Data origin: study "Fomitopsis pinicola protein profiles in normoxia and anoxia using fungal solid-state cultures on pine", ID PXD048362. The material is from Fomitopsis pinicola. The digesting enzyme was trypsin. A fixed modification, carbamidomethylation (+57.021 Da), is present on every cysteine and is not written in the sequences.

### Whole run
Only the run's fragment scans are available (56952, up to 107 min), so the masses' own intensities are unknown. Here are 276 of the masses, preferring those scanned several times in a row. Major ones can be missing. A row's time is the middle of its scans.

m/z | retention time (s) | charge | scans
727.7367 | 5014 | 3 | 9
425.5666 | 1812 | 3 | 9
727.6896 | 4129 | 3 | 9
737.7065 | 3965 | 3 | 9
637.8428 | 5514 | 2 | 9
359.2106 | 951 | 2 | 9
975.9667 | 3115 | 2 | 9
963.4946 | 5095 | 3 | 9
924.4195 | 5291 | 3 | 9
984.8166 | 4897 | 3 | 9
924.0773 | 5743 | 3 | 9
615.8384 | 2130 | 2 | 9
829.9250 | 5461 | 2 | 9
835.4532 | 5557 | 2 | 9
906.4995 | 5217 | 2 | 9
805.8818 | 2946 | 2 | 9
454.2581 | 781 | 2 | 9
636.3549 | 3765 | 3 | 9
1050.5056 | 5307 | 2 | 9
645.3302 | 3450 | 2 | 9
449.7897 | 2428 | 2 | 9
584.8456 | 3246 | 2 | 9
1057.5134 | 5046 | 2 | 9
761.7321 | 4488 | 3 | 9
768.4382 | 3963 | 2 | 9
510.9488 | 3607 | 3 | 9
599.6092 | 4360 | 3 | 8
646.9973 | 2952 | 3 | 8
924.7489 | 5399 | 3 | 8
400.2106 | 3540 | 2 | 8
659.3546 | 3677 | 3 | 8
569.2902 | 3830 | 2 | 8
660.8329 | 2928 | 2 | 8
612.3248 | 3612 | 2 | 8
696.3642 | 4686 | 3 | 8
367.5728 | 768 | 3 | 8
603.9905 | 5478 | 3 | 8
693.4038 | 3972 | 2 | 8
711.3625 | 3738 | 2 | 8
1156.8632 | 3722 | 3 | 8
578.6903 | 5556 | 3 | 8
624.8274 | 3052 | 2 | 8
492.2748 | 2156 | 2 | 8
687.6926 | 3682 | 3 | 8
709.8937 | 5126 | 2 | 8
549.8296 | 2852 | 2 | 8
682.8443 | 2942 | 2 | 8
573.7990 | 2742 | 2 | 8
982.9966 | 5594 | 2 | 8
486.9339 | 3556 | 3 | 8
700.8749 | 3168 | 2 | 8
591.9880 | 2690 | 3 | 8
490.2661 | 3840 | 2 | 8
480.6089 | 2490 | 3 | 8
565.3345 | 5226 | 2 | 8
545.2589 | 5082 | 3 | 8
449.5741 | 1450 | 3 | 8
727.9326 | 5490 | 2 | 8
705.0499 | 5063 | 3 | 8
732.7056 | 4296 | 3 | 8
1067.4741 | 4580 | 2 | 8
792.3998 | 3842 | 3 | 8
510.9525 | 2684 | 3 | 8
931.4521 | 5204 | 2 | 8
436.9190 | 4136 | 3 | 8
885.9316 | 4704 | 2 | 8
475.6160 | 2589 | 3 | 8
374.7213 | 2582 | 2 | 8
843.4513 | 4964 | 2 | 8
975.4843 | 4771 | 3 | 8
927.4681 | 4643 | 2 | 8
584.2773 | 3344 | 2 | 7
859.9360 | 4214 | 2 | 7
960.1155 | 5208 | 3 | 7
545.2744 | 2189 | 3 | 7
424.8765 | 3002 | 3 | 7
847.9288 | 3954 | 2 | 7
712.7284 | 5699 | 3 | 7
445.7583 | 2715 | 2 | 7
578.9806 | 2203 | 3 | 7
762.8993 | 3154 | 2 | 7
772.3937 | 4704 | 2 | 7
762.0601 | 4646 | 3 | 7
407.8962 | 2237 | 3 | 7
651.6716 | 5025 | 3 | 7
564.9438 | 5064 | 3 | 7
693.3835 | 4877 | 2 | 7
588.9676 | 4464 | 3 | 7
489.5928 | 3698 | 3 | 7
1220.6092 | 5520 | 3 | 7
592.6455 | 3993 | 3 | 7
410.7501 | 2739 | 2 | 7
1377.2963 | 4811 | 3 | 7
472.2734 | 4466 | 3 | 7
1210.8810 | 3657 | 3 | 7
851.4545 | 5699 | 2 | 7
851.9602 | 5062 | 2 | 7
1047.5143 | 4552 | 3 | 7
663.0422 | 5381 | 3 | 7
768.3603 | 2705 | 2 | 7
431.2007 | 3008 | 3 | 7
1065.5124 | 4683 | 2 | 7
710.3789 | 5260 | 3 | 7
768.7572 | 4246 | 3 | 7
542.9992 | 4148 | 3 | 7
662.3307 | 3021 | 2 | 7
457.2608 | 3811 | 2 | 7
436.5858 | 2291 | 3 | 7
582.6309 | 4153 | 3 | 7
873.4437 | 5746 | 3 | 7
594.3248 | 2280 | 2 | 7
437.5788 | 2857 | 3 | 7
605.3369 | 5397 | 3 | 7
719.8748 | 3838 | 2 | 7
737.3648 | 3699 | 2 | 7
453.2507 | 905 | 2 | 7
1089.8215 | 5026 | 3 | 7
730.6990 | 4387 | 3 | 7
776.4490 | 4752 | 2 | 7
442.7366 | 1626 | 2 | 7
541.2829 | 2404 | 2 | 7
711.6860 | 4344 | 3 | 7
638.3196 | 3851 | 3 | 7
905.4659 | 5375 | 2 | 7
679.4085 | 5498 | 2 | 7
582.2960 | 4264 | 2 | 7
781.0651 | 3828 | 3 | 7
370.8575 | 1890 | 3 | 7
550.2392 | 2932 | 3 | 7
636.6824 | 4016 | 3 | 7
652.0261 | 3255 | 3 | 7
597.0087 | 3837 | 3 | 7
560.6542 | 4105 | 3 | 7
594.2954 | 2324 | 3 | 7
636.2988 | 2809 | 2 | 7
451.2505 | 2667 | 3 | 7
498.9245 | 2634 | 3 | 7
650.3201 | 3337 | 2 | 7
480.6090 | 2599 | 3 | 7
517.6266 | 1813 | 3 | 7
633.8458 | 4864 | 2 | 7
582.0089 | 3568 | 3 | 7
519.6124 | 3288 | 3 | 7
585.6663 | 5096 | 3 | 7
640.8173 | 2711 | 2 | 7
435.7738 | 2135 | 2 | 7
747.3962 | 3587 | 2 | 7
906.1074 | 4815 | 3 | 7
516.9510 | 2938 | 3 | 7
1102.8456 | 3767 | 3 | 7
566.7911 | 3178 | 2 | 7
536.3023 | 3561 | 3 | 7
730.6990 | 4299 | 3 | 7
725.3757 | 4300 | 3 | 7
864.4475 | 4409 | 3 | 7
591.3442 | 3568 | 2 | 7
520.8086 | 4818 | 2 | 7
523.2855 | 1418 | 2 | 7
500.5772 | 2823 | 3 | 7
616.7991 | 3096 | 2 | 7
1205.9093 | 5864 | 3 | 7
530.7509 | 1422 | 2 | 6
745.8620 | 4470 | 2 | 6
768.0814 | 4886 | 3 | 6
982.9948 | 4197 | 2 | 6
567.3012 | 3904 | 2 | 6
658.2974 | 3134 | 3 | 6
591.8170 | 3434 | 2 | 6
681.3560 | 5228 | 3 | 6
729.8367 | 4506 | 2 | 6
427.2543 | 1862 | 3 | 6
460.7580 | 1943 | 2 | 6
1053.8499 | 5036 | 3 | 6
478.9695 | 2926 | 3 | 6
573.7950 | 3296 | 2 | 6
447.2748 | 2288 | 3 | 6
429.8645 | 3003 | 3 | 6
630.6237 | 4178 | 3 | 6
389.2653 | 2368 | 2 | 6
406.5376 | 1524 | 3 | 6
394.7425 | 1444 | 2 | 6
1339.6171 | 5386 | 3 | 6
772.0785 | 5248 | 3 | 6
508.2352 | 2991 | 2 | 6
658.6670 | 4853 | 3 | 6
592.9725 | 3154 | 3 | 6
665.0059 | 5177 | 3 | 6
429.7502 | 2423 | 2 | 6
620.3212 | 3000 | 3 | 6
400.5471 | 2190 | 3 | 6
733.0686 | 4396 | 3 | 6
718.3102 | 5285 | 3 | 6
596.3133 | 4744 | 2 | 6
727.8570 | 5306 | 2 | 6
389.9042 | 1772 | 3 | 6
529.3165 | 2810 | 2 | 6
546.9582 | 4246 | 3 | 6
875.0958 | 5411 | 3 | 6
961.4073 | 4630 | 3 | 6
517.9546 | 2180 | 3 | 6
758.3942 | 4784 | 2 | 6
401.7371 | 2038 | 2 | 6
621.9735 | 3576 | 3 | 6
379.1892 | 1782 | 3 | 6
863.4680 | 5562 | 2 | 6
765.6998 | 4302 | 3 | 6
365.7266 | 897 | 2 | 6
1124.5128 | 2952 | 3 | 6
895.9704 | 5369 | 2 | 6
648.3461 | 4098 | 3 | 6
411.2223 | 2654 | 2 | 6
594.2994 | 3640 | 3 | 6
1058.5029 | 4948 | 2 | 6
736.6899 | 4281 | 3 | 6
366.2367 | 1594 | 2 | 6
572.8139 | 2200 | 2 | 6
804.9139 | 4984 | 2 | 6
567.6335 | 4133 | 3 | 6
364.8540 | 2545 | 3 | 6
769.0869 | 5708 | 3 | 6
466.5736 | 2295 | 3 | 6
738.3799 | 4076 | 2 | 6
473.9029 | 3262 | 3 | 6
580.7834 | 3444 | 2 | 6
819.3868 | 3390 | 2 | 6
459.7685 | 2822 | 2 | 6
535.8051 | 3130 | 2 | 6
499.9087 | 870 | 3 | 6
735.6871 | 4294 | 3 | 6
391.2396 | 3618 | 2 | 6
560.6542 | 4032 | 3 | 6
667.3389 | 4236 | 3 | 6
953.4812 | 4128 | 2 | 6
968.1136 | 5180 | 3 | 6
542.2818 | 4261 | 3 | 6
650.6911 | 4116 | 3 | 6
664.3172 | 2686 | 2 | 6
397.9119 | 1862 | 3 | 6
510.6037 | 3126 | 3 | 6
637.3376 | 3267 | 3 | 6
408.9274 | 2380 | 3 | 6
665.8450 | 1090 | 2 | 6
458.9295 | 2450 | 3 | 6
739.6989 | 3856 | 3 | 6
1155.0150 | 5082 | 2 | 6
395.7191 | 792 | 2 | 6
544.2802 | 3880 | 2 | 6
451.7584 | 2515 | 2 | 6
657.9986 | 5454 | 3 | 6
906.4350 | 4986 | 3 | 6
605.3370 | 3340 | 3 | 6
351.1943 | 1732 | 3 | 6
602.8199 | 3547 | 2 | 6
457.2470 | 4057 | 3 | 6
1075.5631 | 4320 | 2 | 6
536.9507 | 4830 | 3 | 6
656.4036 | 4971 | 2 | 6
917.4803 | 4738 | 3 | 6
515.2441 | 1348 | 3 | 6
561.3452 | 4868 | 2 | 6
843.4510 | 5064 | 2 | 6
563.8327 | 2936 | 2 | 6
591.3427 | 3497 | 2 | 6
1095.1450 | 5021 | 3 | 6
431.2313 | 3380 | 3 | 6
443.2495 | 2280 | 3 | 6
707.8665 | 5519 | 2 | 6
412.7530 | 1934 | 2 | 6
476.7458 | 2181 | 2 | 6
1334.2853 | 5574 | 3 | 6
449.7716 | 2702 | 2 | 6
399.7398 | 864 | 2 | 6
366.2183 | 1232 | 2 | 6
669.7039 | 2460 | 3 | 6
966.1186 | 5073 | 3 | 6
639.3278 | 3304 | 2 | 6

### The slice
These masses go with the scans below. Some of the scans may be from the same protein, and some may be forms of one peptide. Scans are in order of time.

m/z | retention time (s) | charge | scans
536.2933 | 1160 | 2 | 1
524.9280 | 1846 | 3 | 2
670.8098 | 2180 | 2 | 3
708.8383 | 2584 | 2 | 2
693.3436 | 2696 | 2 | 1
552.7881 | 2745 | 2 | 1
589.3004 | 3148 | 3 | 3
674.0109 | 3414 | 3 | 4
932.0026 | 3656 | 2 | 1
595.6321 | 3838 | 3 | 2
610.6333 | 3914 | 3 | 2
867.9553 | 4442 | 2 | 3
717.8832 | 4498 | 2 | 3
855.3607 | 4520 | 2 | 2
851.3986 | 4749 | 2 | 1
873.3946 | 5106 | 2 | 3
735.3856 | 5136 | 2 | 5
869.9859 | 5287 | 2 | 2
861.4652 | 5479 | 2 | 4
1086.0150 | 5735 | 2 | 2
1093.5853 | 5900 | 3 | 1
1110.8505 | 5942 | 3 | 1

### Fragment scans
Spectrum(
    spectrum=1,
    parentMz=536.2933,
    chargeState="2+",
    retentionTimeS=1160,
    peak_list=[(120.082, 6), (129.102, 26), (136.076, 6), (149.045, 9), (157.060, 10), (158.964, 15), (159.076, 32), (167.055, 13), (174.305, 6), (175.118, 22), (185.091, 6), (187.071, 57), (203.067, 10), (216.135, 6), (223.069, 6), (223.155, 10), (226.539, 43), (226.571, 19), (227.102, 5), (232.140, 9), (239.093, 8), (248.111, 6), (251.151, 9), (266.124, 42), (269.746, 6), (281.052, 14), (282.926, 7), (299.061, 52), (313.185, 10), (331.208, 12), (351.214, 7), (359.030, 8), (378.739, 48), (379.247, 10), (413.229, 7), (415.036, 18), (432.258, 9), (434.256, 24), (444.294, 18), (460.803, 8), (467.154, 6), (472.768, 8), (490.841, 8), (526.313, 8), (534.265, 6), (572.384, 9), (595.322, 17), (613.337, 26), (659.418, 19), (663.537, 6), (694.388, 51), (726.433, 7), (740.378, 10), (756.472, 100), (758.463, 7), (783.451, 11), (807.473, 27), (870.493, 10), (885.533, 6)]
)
Explained peaks: [(175.118, "y1"), (232.140, "y2"), (331.208, "y3"), (444.294, "y4"), (572.384, "y5"), (659.418, "y6"), (756.472, "y7"), (378.739, "y7++"), (187.071, "b2"), (434.256, "y8-H2O++"), (159.076, "a2"), (313.185, "int PSK")]
Possible identities:
1. DAEPSKLVGR 0.99

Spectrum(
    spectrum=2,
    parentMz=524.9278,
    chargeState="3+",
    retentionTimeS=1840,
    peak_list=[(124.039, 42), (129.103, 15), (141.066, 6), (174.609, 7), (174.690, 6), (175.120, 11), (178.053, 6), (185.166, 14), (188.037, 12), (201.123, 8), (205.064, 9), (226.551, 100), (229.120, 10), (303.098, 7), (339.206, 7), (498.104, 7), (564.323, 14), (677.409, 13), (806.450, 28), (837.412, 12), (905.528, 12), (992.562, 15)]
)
Explained peaks: [(175.120, "y1"), (564.323, "y4"), (677.409, "y5"), (339.206, "y5++"), (806.450, "y6"), (905.528, "y7"), (992.562, "y8"), (205.064, "b2"), (141.066, "b2-CH4SO")]
Possible identities:
1. GM(ox)SSTTSVEINFKR 0.99

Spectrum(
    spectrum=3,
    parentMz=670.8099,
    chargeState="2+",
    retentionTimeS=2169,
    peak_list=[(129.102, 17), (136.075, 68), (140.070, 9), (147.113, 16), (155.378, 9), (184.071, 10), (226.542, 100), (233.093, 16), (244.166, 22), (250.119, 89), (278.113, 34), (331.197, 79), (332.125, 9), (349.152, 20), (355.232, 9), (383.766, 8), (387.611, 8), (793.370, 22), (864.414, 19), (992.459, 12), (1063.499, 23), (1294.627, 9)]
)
Explained peaks: [(147.113, "y1"), (331.197, "y3"), (793.370, "y7"), (864.414, "y8"), (992.459, "y9"), (1063.499, "y10"), (278.113, "b2"), (349.152, "b3"), (129.102, "y1-H2O"), (332.125, "b3-NH3"), (250.119, "a2"), (136.075, "imm Y")]
Possible identities:
1. NYAQAFDAEPSK 0.99

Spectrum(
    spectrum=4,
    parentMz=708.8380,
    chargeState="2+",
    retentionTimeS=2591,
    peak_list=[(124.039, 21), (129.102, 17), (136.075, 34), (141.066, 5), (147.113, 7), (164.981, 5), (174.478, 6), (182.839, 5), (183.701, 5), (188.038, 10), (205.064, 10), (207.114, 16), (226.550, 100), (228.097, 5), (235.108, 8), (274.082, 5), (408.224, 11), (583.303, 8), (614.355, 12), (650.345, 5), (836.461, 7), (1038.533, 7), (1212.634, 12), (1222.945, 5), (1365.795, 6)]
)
Against scan 2, this peptide measures about 156.10 Da lighter. Shared peaks include that scan's b2. Moved by the same mass: scan 2's y4 to 408.224 (y3 here), y6 to 650.345 (y5 here), y8 to 836.461 (y7 here).
Explained peaks: [(147.113, "y1"), (408.224, "y3"), (650.345, "y5"), (836.461, "y7"), (1038.533, "y9"), (1212.634, "y11"), (205.064, "b2"), (129.102, "y1-H2O"), (141.066, "b2-CH4SO"), (228.097, "b3-CH4SO"), (274.082, "b3-H2O")]
Possible identities:
1. GM(ox)SSTTSVEINFK 0.99

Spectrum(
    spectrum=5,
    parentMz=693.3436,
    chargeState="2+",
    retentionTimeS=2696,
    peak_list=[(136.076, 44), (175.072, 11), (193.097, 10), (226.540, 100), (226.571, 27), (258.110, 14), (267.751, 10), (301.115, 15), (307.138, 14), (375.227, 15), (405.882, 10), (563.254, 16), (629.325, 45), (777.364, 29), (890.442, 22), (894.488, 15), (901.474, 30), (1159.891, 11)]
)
Explained peaks: [(375.227, "y3"), (894.488, "y8"), (175.072, "b2"), (258.110, "b3-H2O"), (136.076, "imm Y")]
Possible identities:
1. SSTSEYTAAIIDK 0.90

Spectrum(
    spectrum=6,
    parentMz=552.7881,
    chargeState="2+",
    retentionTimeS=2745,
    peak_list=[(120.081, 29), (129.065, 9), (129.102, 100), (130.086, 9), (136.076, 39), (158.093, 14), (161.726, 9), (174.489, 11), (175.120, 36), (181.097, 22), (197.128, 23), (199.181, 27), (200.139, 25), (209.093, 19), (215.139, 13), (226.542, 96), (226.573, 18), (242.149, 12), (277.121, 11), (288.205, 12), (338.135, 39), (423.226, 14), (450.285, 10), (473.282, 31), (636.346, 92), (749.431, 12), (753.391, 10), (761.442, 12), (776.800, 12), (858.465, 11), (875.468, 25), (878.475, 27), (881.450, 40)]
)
Explained peaks: [(175.120, "y1"), (288.205, "y2"), (473.282, "y4"), (636.346, "y5"), (749.431, "y6"), (878.475, "y7"), (158.093, "y1-NH3"), (209.093, "b2-H2O"), (338.135, "b3-H2O"), (136.076, "imm Y")]
Possible identities:
1. EPEIYNAIR 0.99

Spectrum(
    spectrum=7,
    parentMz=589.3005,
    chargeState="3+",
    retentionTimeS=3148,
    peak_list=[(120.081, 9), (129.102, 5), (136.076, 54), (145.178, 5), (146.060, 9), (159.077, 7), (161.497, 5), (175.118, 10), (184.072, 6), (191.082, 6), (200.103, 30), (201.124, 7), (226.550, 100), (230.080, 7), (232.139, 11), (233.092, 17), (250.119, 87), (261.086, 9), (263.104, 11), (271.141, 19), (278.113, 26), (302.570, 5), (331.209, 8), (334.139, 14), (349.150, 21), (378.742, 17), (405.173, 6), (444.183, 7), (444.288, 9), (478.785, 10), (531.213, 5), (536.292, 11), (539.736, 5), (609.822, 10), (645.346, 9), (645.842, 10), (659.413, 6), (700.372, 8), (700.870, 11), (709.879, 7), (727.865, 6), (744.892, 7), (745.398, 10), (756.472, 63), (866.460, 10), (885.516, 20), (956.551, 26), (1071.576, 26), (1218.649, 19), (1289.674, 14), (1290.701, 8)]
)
Relative to scan 3, this peptide measures about 425.27 Da heavier. Recurring here: scan 3's b2 and b3. Moved by the same mass: that scan's y3 to 756.472 (y7 here), y7 to 1218.649 (y11 here), y8 to 1289.674 (y12 here).
Explained peaks: [(175.118, "y1"), (232.139, "y2"), (331.209, "y3"), (444.288, "y4"), (659.413, "y6"), (756.472, "y7"), (378.742, "y7++"), (885.516, "y8"), (956.551, "y9"), (478.785, "y9++"), (1071.576, "y10"), (536.292, "y10++"), (1218.649, "y11"), (609.822, "y11++"), (1289.674, "y12"), (645.346, "y12++"), (744.892, "y14++"), (278.113, "b2"), (349.150, "b3"), (700.372, "y13-H2O++"), (700.870, "y13-NH3++"), (261.086, "b2-NH3"), (531.213, "b5-NH3"), (250.119, "a2"), (200.103, "int AQ"), (263.104, "int FD"), (271.141, "int AQA"), (334.139, "int AFD"), (405.173, "int AFDA"), (120.081, "imm F"), (136.076, "imm Y"), (645.842, "y12++ 13C"), (745.398, "y14++ 13C")]
Possible identities:
1. NYAQAFDAEPSKLVGR 0.99

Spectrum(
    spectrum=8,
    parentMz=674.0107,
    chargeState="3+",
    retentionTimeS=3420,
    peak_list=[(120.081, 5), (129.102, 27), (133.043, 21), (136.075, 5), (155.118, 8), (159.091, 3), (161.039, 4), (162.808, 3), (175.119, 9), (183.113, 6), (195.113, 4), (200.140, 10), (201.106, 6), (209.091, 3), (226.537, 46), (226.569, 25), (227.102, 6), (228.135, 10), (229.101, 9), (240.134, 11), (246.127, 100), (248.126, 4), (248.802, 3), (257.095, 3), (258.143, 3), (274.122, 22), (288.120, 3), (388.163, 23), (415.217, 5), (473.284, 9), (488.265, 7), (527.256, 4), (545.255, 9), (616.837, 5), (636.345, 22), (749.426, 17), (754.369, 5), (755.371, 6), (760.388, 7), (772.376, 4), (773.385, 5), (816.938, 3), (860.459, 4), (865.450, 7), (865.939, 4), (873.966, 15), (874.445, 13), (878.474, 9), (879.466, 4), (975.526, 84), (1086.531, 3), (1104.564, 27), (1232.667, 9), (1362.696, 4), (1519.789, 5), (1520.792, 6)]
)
Relative to scan 6, the neutral mass is about 915.45 Da heavier. The peaks in common include that scan's y1, y4, y5, y6 and y7.
Explained peaks: [(175.119, "y1"), (473.284, "y4"), (636.345, "y5"), (749.426, "y6"), (878.474, "y7"), (975.526, "y8"), (488.265, "y8++"), (1104.564, "y9"), (1232.667, "y10"), (616.837, "y10++"), (1519.789, "y13"), (760.388, "y13++"), (816.938, "y14++"), (873.966, "y15++"), (274.122, "b2"), (388.163, "b3"), (860.459, "y7-H2O"), (865.450, "y15-NH3++"), (133.043, "a1"), (246.127, "a2"), (200.140, "int IN-CO"), (209.091, "int EP-H2O"), (227.102, "int EP"), (228.135, "int IN"), (240.134, "int EK-H2O"), (258.143, "int EK"), (288.120, "int SAE"), (136.075, "imm Y"), (1520.792, "y13 13C")]
Possible identities:
1. CINLSAEKEPEIYNAIR 0.99

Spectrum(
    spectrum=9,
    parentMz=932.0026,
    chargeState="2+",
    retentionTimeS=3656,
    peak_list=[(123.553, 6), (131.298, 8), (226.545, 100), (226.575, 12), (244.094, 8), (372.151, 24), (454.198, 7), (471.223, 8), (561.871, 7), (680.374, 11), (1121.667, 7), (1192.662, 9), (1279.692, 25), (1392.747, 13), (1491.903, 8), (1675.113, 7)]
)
Explained peaks: [(680.374, "y6"), (1192.662, "y12"), (1279.692, "y13"), (244.094, "b2"), (372.151, "b4"), (471.223, "b5"), (454.198, "b5-NH3")]
Possible identities:
1. NEGAVISASGALINFSGKK 0.90

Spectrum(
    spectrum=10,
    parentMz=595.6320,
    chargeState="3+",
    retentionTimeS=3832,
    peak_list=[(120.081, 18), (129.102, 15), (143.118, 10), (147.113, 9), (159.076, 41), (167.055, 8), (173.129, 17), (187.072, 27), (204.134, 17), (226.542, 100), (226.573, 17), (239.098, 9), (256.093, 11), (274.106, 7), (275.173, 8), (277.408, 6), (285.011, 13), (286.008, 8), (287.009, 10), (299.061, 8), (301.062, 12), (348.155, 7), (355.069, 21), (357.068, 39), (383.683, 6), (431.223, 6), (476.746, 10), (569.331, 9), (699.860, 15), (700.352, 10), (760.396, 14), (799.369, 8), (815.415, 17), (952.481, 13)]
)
Explained peaks: [(147.113, "y1"), (204.134, "y2"), (275.173, "y3"), (815.415, "y9"), (952.481, "y10"), (476.746, "y10++"), (699.860, "y14++"), (187.072, "b2"), (274.106, "b3"), (129.102, "y1-H2O"), (256.093, "b3-H2O"), (159.076, "a2"), (348.155, "int FEA"), (120.081, "imm F")]
Possible identities:
1. DASIFEAVHGSAPDIAGK 0.90

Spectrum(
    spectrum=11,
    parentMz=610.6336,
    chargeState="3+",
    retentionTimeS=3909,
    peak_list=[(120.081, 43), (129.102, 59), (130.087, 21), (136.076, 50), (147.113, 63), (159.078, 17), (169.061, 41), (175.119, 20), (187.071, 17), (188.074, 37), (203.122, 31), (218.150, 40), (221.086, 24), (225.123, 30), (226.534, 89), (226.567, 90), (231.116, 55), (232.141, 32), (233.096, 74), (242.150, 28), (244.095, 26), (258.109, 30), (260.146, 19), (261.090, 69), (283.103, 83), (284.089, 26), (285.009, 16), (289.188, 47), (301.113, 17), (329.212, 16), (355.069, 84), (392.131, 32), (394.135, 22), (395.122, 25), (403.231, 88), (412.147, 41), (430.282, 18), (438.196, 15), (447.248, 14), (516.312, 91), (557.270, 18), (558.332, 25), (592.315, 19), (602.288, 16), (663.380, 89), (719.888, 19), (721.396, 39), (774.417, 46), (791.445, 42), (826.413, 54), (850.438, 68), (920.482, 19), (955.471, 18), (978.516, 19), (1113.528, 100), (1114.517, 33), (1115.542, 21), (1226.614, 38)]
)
Explained peaks: [(147.113, "y1"), (592.315, "y5"), (826.413, "y7"), (955.471, "y8"), (1113.528, "y10"), (557.270, "y10++"), (1226.614, "y11"), (719.888, "y13++"), (261.090, "b2"), (392.131, "b3"), (129.102, "y1-H2O"), (130.087, "y1-NH3"), (233.096, "a2"), (258.109, "int AGE"), (136.076, "imm Y")]
Possible identities:
1. MEMVILGTEYAGEMKK 0.99

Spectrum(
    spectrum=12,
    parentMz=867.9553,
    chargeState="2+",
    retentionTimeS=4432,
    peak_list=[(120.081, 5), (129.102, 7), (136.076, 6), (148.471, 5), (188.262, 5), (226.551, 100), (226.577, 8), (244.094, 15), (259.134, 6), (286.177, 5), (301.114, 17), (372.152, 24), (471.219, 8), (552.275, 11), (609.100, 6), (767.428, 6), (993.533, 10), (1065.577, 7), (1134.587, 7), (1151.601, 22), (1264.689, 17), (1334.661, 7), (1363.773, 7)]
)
Compared with scan 9, this peptide measures about 128.09 Da lighter. Shared peaks include scan 9's b2, b4 and b5. Moved by the same mass: that scan's y6 to 552.275 (y5 here), y13 to 1151.601 (y12 here).
Explained peaks: [(552.275, "y5"), (993.533, "y10"), (1151.601, "y12"), (1264.689, "y13"), (1363.773, "y14"), (244.094, "b2"), (301.114, "b3"), (372.152, "b4"), (471.219, "b5"), (129.102, "y1-H2O"), (1134.587, "y12-NH3"), (120.081, "imm F")]
Possible identities:
1. NEGAVISASGALINFSGK 0.90

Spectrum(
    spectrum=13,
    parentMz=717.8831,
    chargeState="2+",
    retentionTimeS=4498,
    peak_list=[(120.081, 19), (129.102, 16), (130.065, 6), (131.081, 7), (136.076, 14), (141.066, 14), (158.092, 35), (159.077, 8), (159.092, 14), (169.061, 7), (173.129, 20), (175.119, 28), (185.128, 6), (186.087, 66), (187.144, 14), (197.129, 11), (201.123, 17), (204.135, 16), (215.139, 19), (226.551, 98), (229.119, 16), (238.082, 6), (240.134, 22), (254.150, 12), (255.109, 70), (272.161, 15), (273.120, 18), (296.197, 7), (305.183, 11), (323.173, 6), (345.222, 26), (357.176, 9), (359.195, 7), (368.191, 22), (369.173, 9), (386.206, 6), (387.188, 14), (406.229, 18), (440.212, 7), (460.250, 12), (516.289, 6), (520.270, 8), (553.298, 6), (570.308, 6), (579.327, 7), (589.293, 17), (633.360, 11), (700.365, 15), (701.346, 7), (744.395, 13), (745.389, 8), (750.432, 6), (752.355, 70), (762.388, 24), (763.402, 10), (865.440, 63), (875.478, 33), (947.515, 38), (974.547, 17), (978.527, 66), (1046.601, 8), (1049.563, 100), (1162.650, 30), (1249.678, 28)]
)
Explained peaks: [(175.119, "y1"), (345.222, "y3"), (460.250, "y4"), (589.293, "y5"), (752.355, "y6"), (865.440, "y7"), (978.527, "y8"), (1049.563, "y9"), (1162.650, "y10"), (1249.678, "y11"), (186.087, "b2"), (273.120, "b3"), (386.206, "b4"), (169.061, "b2-NH3"), (255.109, "b3-H2O"), (368.191, "b4-H2O"), (369.173, "b4-NH3"), (440.212, "b5-NH3"), (553.298, "b6-NH3"), (158.092, "a2"), (131.081, "int AS-CO"), (141.066, "int AS-H2O"), (159.077, "int AS"), (173.129, "int SI-CO"), (185.128, "int IA"), (201.123, "int SI"), (254.150, "int ASI-H2O"), (272.161, "int ASI"), (136.076, "imm Y")]
Possible identities:
1. NASIALLYEDAVR 0.99
Another precursor seems to contribute: LTVTASSTTSGTAVIENLTTGK/3 at m/z 718.05, with y2 204.135, b2 215.139, y3 305.183, y4 406.229, y6 633.360, y8 875.478, y9 974.547

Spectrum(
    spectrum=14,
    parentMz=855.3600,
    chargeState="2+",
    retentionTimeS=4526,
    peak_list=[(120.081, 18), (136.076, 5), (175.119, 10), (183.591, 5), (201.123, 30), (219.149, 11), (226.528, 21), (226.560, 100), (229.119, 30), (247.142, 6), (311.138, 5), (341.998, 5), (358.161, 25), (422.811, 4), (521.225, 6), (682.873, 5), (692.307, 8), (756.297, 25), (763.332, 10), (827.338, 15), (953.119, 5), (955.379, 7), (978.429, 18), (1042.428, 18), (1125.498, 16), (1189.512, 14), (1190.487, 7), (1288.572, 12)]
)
Explained peaks: [(175.119, "y1"), (756.297, "y6"), (827.338, "y7"), (1042.428, "y9"), (229.119, "b2"), (358.161, "b3"), (521.225, "b4"), (978.429, "y9-CH4SO"), (1125.498, "y10-CH4SO"), (201.123, "a2"), (311.138, "int YF"), (120.081, "imm F"), (136.076, "imm Y")]
Possible identities:
1. DLEYFSQAGFDM(ox)DR 0.99

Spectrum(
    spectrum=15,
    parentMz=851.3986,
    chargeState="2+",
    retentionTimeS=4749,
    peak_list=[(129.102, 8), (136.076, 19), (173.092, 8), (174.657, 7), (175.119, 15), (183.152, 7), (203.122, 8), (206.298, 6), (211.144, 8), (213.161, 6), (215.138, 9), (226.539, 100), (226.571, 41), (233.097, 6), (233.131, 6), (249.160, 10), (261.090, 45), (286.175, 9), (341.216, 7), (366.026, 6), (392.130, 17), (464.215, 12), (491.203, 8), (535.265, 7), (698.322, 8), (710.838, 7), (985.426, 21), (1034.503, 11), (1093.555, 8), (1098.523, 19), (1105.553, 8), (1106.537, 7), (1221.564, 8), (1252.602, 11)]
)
Against scan 11, this peptide measures about 128.10 Da lighter. Shared peaks include that scan's b2 and b3. Moved by the same mass: scan 11's y5 to 464.215 (y4 here), y7 to 698.322 (y6 here), y10 to 985.426 (y9 here), y11 to 1098.523 (y10 here).
Explained peaks: [(464.215, "y4"), (535.265, "y5"), (698.322, "y6"), (985.426, "y9"), (1098.523, "y10"), (261.090, "b2"), (392.130, "b3"), (491.203, "b4"), (129.102, "y1-H2O"), (233.097, "a2"), (136.076, "imm Y")]
Possible identities:
1. MEMVILGTEYAGEMK 0.99

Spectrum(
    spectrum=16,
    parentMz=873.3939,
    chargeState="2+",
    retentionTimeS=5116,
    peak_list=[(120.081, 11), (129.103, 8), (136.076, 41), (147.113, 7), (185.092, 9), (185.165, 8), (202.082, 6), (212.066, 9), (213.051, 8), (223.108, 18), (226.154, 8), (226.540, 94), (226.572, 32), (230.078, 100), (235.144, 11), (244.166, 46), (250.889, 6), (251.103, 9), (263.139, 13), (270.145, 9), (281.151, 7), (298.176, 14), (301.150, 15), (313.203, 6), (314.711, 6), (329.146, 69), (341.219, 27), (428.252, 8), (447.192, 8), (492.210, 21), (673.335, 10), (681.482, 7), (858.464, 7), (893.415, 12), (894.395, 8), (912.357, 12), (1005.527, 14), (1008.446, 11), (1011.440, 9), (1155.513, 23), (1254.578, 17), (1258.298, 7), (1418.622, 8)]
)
Explained peaks: [(147.113, "y1"), (244.166, "y2"), (673.335, "y6"), (893.415, "y8"), (1008.446, "y9"), (1155.513, "y10"), (1254.578, "y11"), (230.078, "b2"), (329.146, "b3"), (492.210, "b4"), (129.103, "y1-H2O"), (226.154, "y2-H2O"), (212.066, "b2-H2O"), (213.051, "b2-NH3"), (202.082, "a2"), (301.150, "a3"), (235.144, "int VY-CO"), (263.139, "int VY"), (120.081, "imm F"), (136.076, "imm Y")]
Possible identities:
1. DNVYVFDGYAGWDPK 0.99

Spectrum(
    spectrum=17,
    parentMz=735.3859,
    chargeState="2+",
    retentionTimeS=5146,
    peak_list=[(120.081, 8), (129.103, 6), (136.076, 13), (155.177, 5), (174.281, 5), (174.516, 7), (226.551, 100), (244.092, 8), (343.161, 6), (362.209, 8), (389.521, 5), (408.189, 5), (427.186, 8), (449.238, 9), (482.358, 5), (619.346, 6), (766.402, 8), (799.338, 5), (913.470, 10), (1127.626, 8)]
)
Explained peaks: [(362.209, "y4"), (449.238, "y5"), (619.346, "y7"), (766.402, "y8"), (913.470, "y9"), (1127.626, "y11"), (244.092, "b2"), (343.161, "b3"), (129.103, "y1-H2O"), (427.186, "b4-NH3"), (120.081, "imm F")]
Possible identities:
1. QDVTLFFGLSGTGK 0.99

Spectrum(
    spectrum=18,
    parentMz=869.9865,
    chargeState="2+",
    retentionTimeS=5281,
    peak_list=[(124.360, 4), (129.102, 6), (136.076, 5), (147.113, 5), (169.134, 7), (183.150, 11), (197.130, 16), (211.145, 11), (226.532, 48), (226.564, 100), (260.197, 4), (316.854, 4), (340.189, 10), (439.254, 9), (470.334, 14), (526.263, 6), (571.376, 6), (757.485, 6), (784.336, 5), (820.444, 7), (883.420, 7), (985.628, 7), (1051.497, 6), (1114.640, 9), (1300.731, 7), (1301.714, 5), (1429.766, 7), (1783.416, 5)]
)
Explained peaks: [(147.113, "y1"), (260.197, "y2"), (470.334, "y4"), (571.376, "y5"), (757.485, "y7"), (1114.640, "y10"), (1300.731, "y11"), (1429.766, "y12"), (820.444, "y14++"), (197.130, "b2"), (439.254, "b4"), (883.420, "b7"), (129.102, "y1-H2O"), (1051.497, "b9-H2O"), (169.134, "a2"), (340.189, "int PIE"), (526.263, "int PIEW")]
Possible identities:
1. VPIEWEEVSVTPILK 0.99

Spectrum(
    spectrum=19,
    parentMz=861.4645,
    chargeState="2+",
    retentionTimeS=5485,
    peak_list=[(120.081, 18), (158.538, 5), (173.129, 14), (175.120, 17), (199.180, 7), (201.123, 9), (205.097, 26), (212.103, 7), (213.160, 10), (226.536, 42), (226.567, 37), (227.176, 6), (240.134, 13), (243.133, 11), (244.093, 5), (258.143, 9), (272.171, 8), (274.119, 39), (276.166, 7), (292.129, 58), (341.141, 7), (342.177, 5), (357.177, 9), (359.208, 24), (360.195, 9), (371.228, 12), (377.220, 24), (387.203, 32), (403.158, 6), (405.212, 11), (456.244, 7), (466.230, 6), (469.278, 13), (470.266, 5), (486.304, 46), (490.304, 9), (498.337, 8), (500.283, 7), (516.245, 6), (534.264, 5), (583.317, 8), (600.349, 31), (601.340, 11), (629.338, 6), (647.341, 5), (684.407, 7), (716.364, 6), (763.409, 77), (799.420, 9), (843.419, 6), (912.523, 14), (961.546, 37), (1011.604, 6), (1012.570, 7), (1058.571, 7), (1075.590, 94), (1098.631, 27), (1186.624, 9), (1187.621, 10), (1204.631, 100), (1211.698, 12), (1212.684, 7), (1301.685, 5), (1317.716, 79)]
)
Explained peaks: [(175.120, "y1"), (276.166, "y2"), (486.304, "y4"), (600.349, "y5"), (763.409, "y6"), (961.546, "y8"), (1075.590, "y9"), (1204.631, "y10"), (1317.716, "y11"), (205.097, "b2"), (292.129, "b3"), (405.212, "b4"), (647.341, "b6"), (469.278, "y4-NH3"), (583.317, "y5-NH3"), (1058.571, "y9-NH3"), (1186.624, "y10-H2O"), (274.119, "b3-H2O"), (387.203, "b4-H2O"), (500.283, "b5-H2O"), (843.419, "b8-NH3"), (377.220, "a4"), (173.129, "int SI-CO"), (199.180, "int IL-CO"), (201.123, "int SI"), (212.103, "int NP"), (227.176, "int IL"), (240.134, "int GSI-H2O"), (243.133, "int LE"), (244.093, "int EN"), (258.143, "int GSI"), (357.177, "int LEN"), (371.228, "int GSIL"), (456.244, "int LENV"), (120.081, "imm F"), (1187.621, "y10-H2O 13C")]
Possible identities:
1. FGSILENVVYNPLTR 0.99

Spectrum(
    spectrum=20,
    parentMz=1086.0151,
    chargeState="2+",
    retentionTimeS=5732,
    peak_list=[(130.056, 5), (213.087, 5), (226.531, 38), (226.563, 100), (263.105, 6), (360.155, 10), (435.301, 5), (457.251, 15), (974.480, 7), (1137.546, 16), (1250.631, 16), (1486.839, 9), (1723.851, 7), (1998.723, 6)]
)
Explained peaks: [(457.251, "y4"), (974.480, "y9"), (1137.546, "y10"), (1250.631, "y11"), (263.105, "b2"), (360.155, "int PDF")]
Possible identities:
1. DFGEPDFIIYNAGQFPANR 0.90

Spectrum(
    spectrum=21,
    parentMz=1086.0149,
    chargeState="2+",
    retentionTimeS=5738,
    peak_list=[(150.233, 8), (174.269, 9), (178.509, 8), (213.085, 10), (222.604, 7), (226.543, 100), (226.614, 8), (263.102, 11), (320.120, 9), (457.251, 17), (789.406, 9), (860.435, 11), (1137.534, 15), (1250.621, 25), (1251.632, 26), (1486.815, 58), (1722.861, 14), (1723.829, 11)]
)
Same precursor as scan 20 and at about the same time. Recurring here: that scan's b2, y4, y10 and y11.
Explained peaks: [(457.251, "y4"), (789.406, "y7"), (860.435, "y8"), (1137.534, "y10"), (1250.621, "y11"), (1722.861, "y15"), (263.102, "b2"), (320.120, "b3"), (1251.632, "y11 13C")]
Possible identities:
1. DFGEPDFIIYNAGQFPANR 0.90

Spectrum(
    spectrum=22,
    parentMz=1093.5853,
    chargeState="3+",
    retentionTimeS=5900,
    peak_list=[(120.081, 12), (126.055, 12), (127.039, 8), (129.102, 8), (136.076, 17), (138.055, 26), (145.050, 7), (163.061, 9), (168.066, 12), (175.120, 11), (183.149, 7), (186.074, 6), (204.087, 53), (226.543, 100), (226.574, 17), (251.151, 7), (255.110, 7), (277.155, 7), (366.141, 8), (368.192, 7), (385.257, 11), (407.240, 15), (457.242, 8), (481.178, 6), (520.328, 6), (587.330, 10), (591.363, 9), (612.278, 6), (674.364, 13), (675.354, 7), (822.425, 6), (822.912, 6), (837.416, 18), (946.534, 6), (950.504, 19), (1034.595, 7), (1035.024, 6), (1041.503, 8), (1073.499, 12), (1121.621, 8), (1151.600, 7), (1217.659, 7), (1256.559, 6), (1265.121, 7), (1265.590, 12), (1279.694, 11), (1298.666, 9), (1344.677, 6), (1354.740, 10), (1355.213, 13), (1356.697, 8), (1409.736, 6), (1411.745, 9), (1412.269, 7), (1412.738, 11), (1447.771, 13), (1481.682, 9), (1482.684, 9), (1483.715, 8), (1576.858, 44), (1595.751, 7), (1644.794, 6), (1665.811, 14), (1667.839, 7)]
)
Explained peaks: [(1034.595, "y10"), (1121.621, "y11"), (1279.694, "y13"), (1298.666, "y25++"), (1355.213, "y26++"), (1411.745, "y27++"), (457.242, "b5"), (1151.600, "b23++"), (129.102, "y1-H2O"), (255.110, "b3-H2O"), (368.192, "b4-H2O"), (1073.499, "b10-NH3"), (1035.024, "b20-H2O++"), (120.081, "imm F"), (136.076, "imm Y")]
Possible identities:
1. NASIALLYEDAVRNEGAVISASGALINFSGKK 0.60
2. none of these 0.40

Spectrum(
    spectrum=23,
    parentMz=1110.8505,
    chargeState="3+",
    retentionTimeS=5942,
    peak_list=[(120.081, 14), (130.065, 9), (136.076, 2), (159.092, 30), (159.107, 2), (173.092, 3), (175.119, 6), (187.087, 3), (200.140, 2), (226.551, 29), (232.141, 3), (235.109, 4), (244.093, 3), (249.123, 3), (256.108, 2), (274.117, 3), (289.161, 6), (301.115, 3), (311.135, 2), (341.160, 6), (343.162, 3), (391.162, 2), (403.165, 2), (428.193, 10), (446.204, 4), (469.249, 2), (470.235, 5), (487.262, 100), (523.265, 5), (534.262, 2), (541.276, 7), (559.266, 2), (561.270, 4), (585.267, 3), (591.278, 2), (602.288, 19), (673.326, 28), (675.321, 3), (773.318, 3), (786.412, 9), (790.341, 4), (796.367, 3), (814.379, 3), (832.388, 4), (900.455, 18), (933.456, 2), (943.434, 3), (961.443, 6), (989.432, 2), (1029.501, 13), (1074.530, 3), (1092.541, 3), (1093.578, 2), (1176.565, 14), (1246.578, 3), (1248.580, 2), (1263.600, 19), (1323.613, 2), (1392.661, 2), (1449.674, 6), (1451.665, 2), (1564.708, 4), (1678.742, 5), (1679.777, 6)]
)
Explained peaks: -
Possible identities: unidentified

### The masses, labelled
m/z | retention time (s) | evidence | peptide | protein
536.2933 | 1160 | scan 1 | DAEPSKLVGR | Phosphoenolpyruvate carboxykinase (ATP) (S8EDA9)
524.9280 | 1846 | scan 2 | GM(ox)SSTTSVEINFKR | Phosphoenolpyruvate carboxykinase (ATP) (S8EDA9)
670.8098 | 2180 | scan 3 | NYAQAFDAEPSK | Phosphoenolpyruvate carboxykinase (ATP) (S8EDA9)
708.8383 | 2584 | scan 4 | GM(ox)SSTTSVEINFK | Phosphoenolpyruvate carboxykinase (ATP) (S8EDA9)
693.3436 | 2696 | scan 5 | SSTSEYTAAIIDK | Isocitrate dehydrogenase [NAD] subunit 2, mitochondrial (S8EFI1)
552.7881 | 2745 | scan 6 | EPEIYNAIR | Phosphoenolpyruvate carboxykinase (ATP) (S8EDA9)
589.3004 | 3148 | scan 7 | NYAQAFDAEPSKLVGR | Phosphoenolpyruvate carboxykinase (ATP) (S8EDA9)
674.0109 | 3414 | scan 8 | CINLSAEKEPEIYNAIR | Phosphoenolpyruvate carboxykinase (ATP) (S8EDA9)
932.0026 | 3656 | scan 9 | NEGAVISASGALINFSGKK | Phosphoenolpyruvate carboxykinase (ATP) (S8EDA9)
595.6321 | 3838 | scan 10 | DASIFEAVHGSAPDIAGK | Isocitrate dehydrogenase [NAD] subunit 2, mitochondrial (S8EFI1)
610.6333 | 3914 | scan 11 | MEMVILGTEYAGEMKK | Phosphoenolpyruvate carboxykinase (ATP) (S8EDA9)
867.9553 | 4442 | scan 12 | NEGAVISASGALINFSGK | Phosphoenolpyruvate carboxykinase (ATP) (S8EDA9)
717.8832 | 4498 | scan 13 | NASIALLYEDAVR | Phosphoenolpyruvate carboxykinase (ATP) (S8EDA9)
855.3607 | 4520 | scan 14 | DLEYFSQAGFDM(ox)DR | Phosphoenolpyruvate carboxykinase (ATP) (S8EDA9)
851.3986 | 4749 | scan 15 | MEMVILGTEYAGEMK | Phosphoenolpyruvate carboxykinase (ATP) (S8EDA9)
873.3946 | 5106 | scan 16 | DNVYVFDGYAGWDPK | Phosphoenolpyruvate carboxykinase (ATP) (S8EDA9)
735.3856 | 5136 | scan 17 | QDVTLFFGLSGTGK | Phosphoenolpyruvate carboxykinase (ATP) (S8EDA9)
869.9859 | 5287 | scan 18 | VPIEWEEVSVTPILK | Isocitrate dehydrogenase [NAD] subunit 2, mitochondrial (S8EFI1)
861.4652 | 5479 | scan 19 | FGSILENVVYNPLTR | Phosphoenolpyruvate carboxykinase (ATP) (S8EDA9)
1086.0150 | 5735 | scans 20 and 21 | DFGEPDFIIYNAGQFPANR | Phosphoenolpyruvate carboxykinase (ATP) (S8EDA9)
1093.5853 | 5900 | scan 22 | NASIALLYEDAVRNEGAVISASGALINFSGKK (uncertain) | Phosphoenolpyruvate carboxykinase (ATP) (S8EDA9), if the peptide is right
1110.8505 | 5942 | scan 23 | no label | -

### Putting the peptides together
- Scans 1, 2, 3, 4, 6, 7, 8, 9, 11, 12, 13, 14, 15, 16, 17, 19, 20 and 21: 17 peptides of Phosphoenolpyruvate carboxykinase (ATP) (FOMPIDRAFT_1117902, S8EDA9, Fomitopsis schrenkii). These scans cover residues 16-45, 51-82, 131-145, 177-195, 199-228, 258-271 and 306-337 of its 562 residues. Scan 22 may belong here too.
- Scans 5, 10 and 18: 3 peptides of Isocitrate dehydrogenase [NAD] subunit 2, mitochondrial (FOMPIDRAFT_1022325, S8EFI1, Fomitopsis schrenkii). These scans cover residues 70-84, 293-310 and 360-372 of its 376 residues.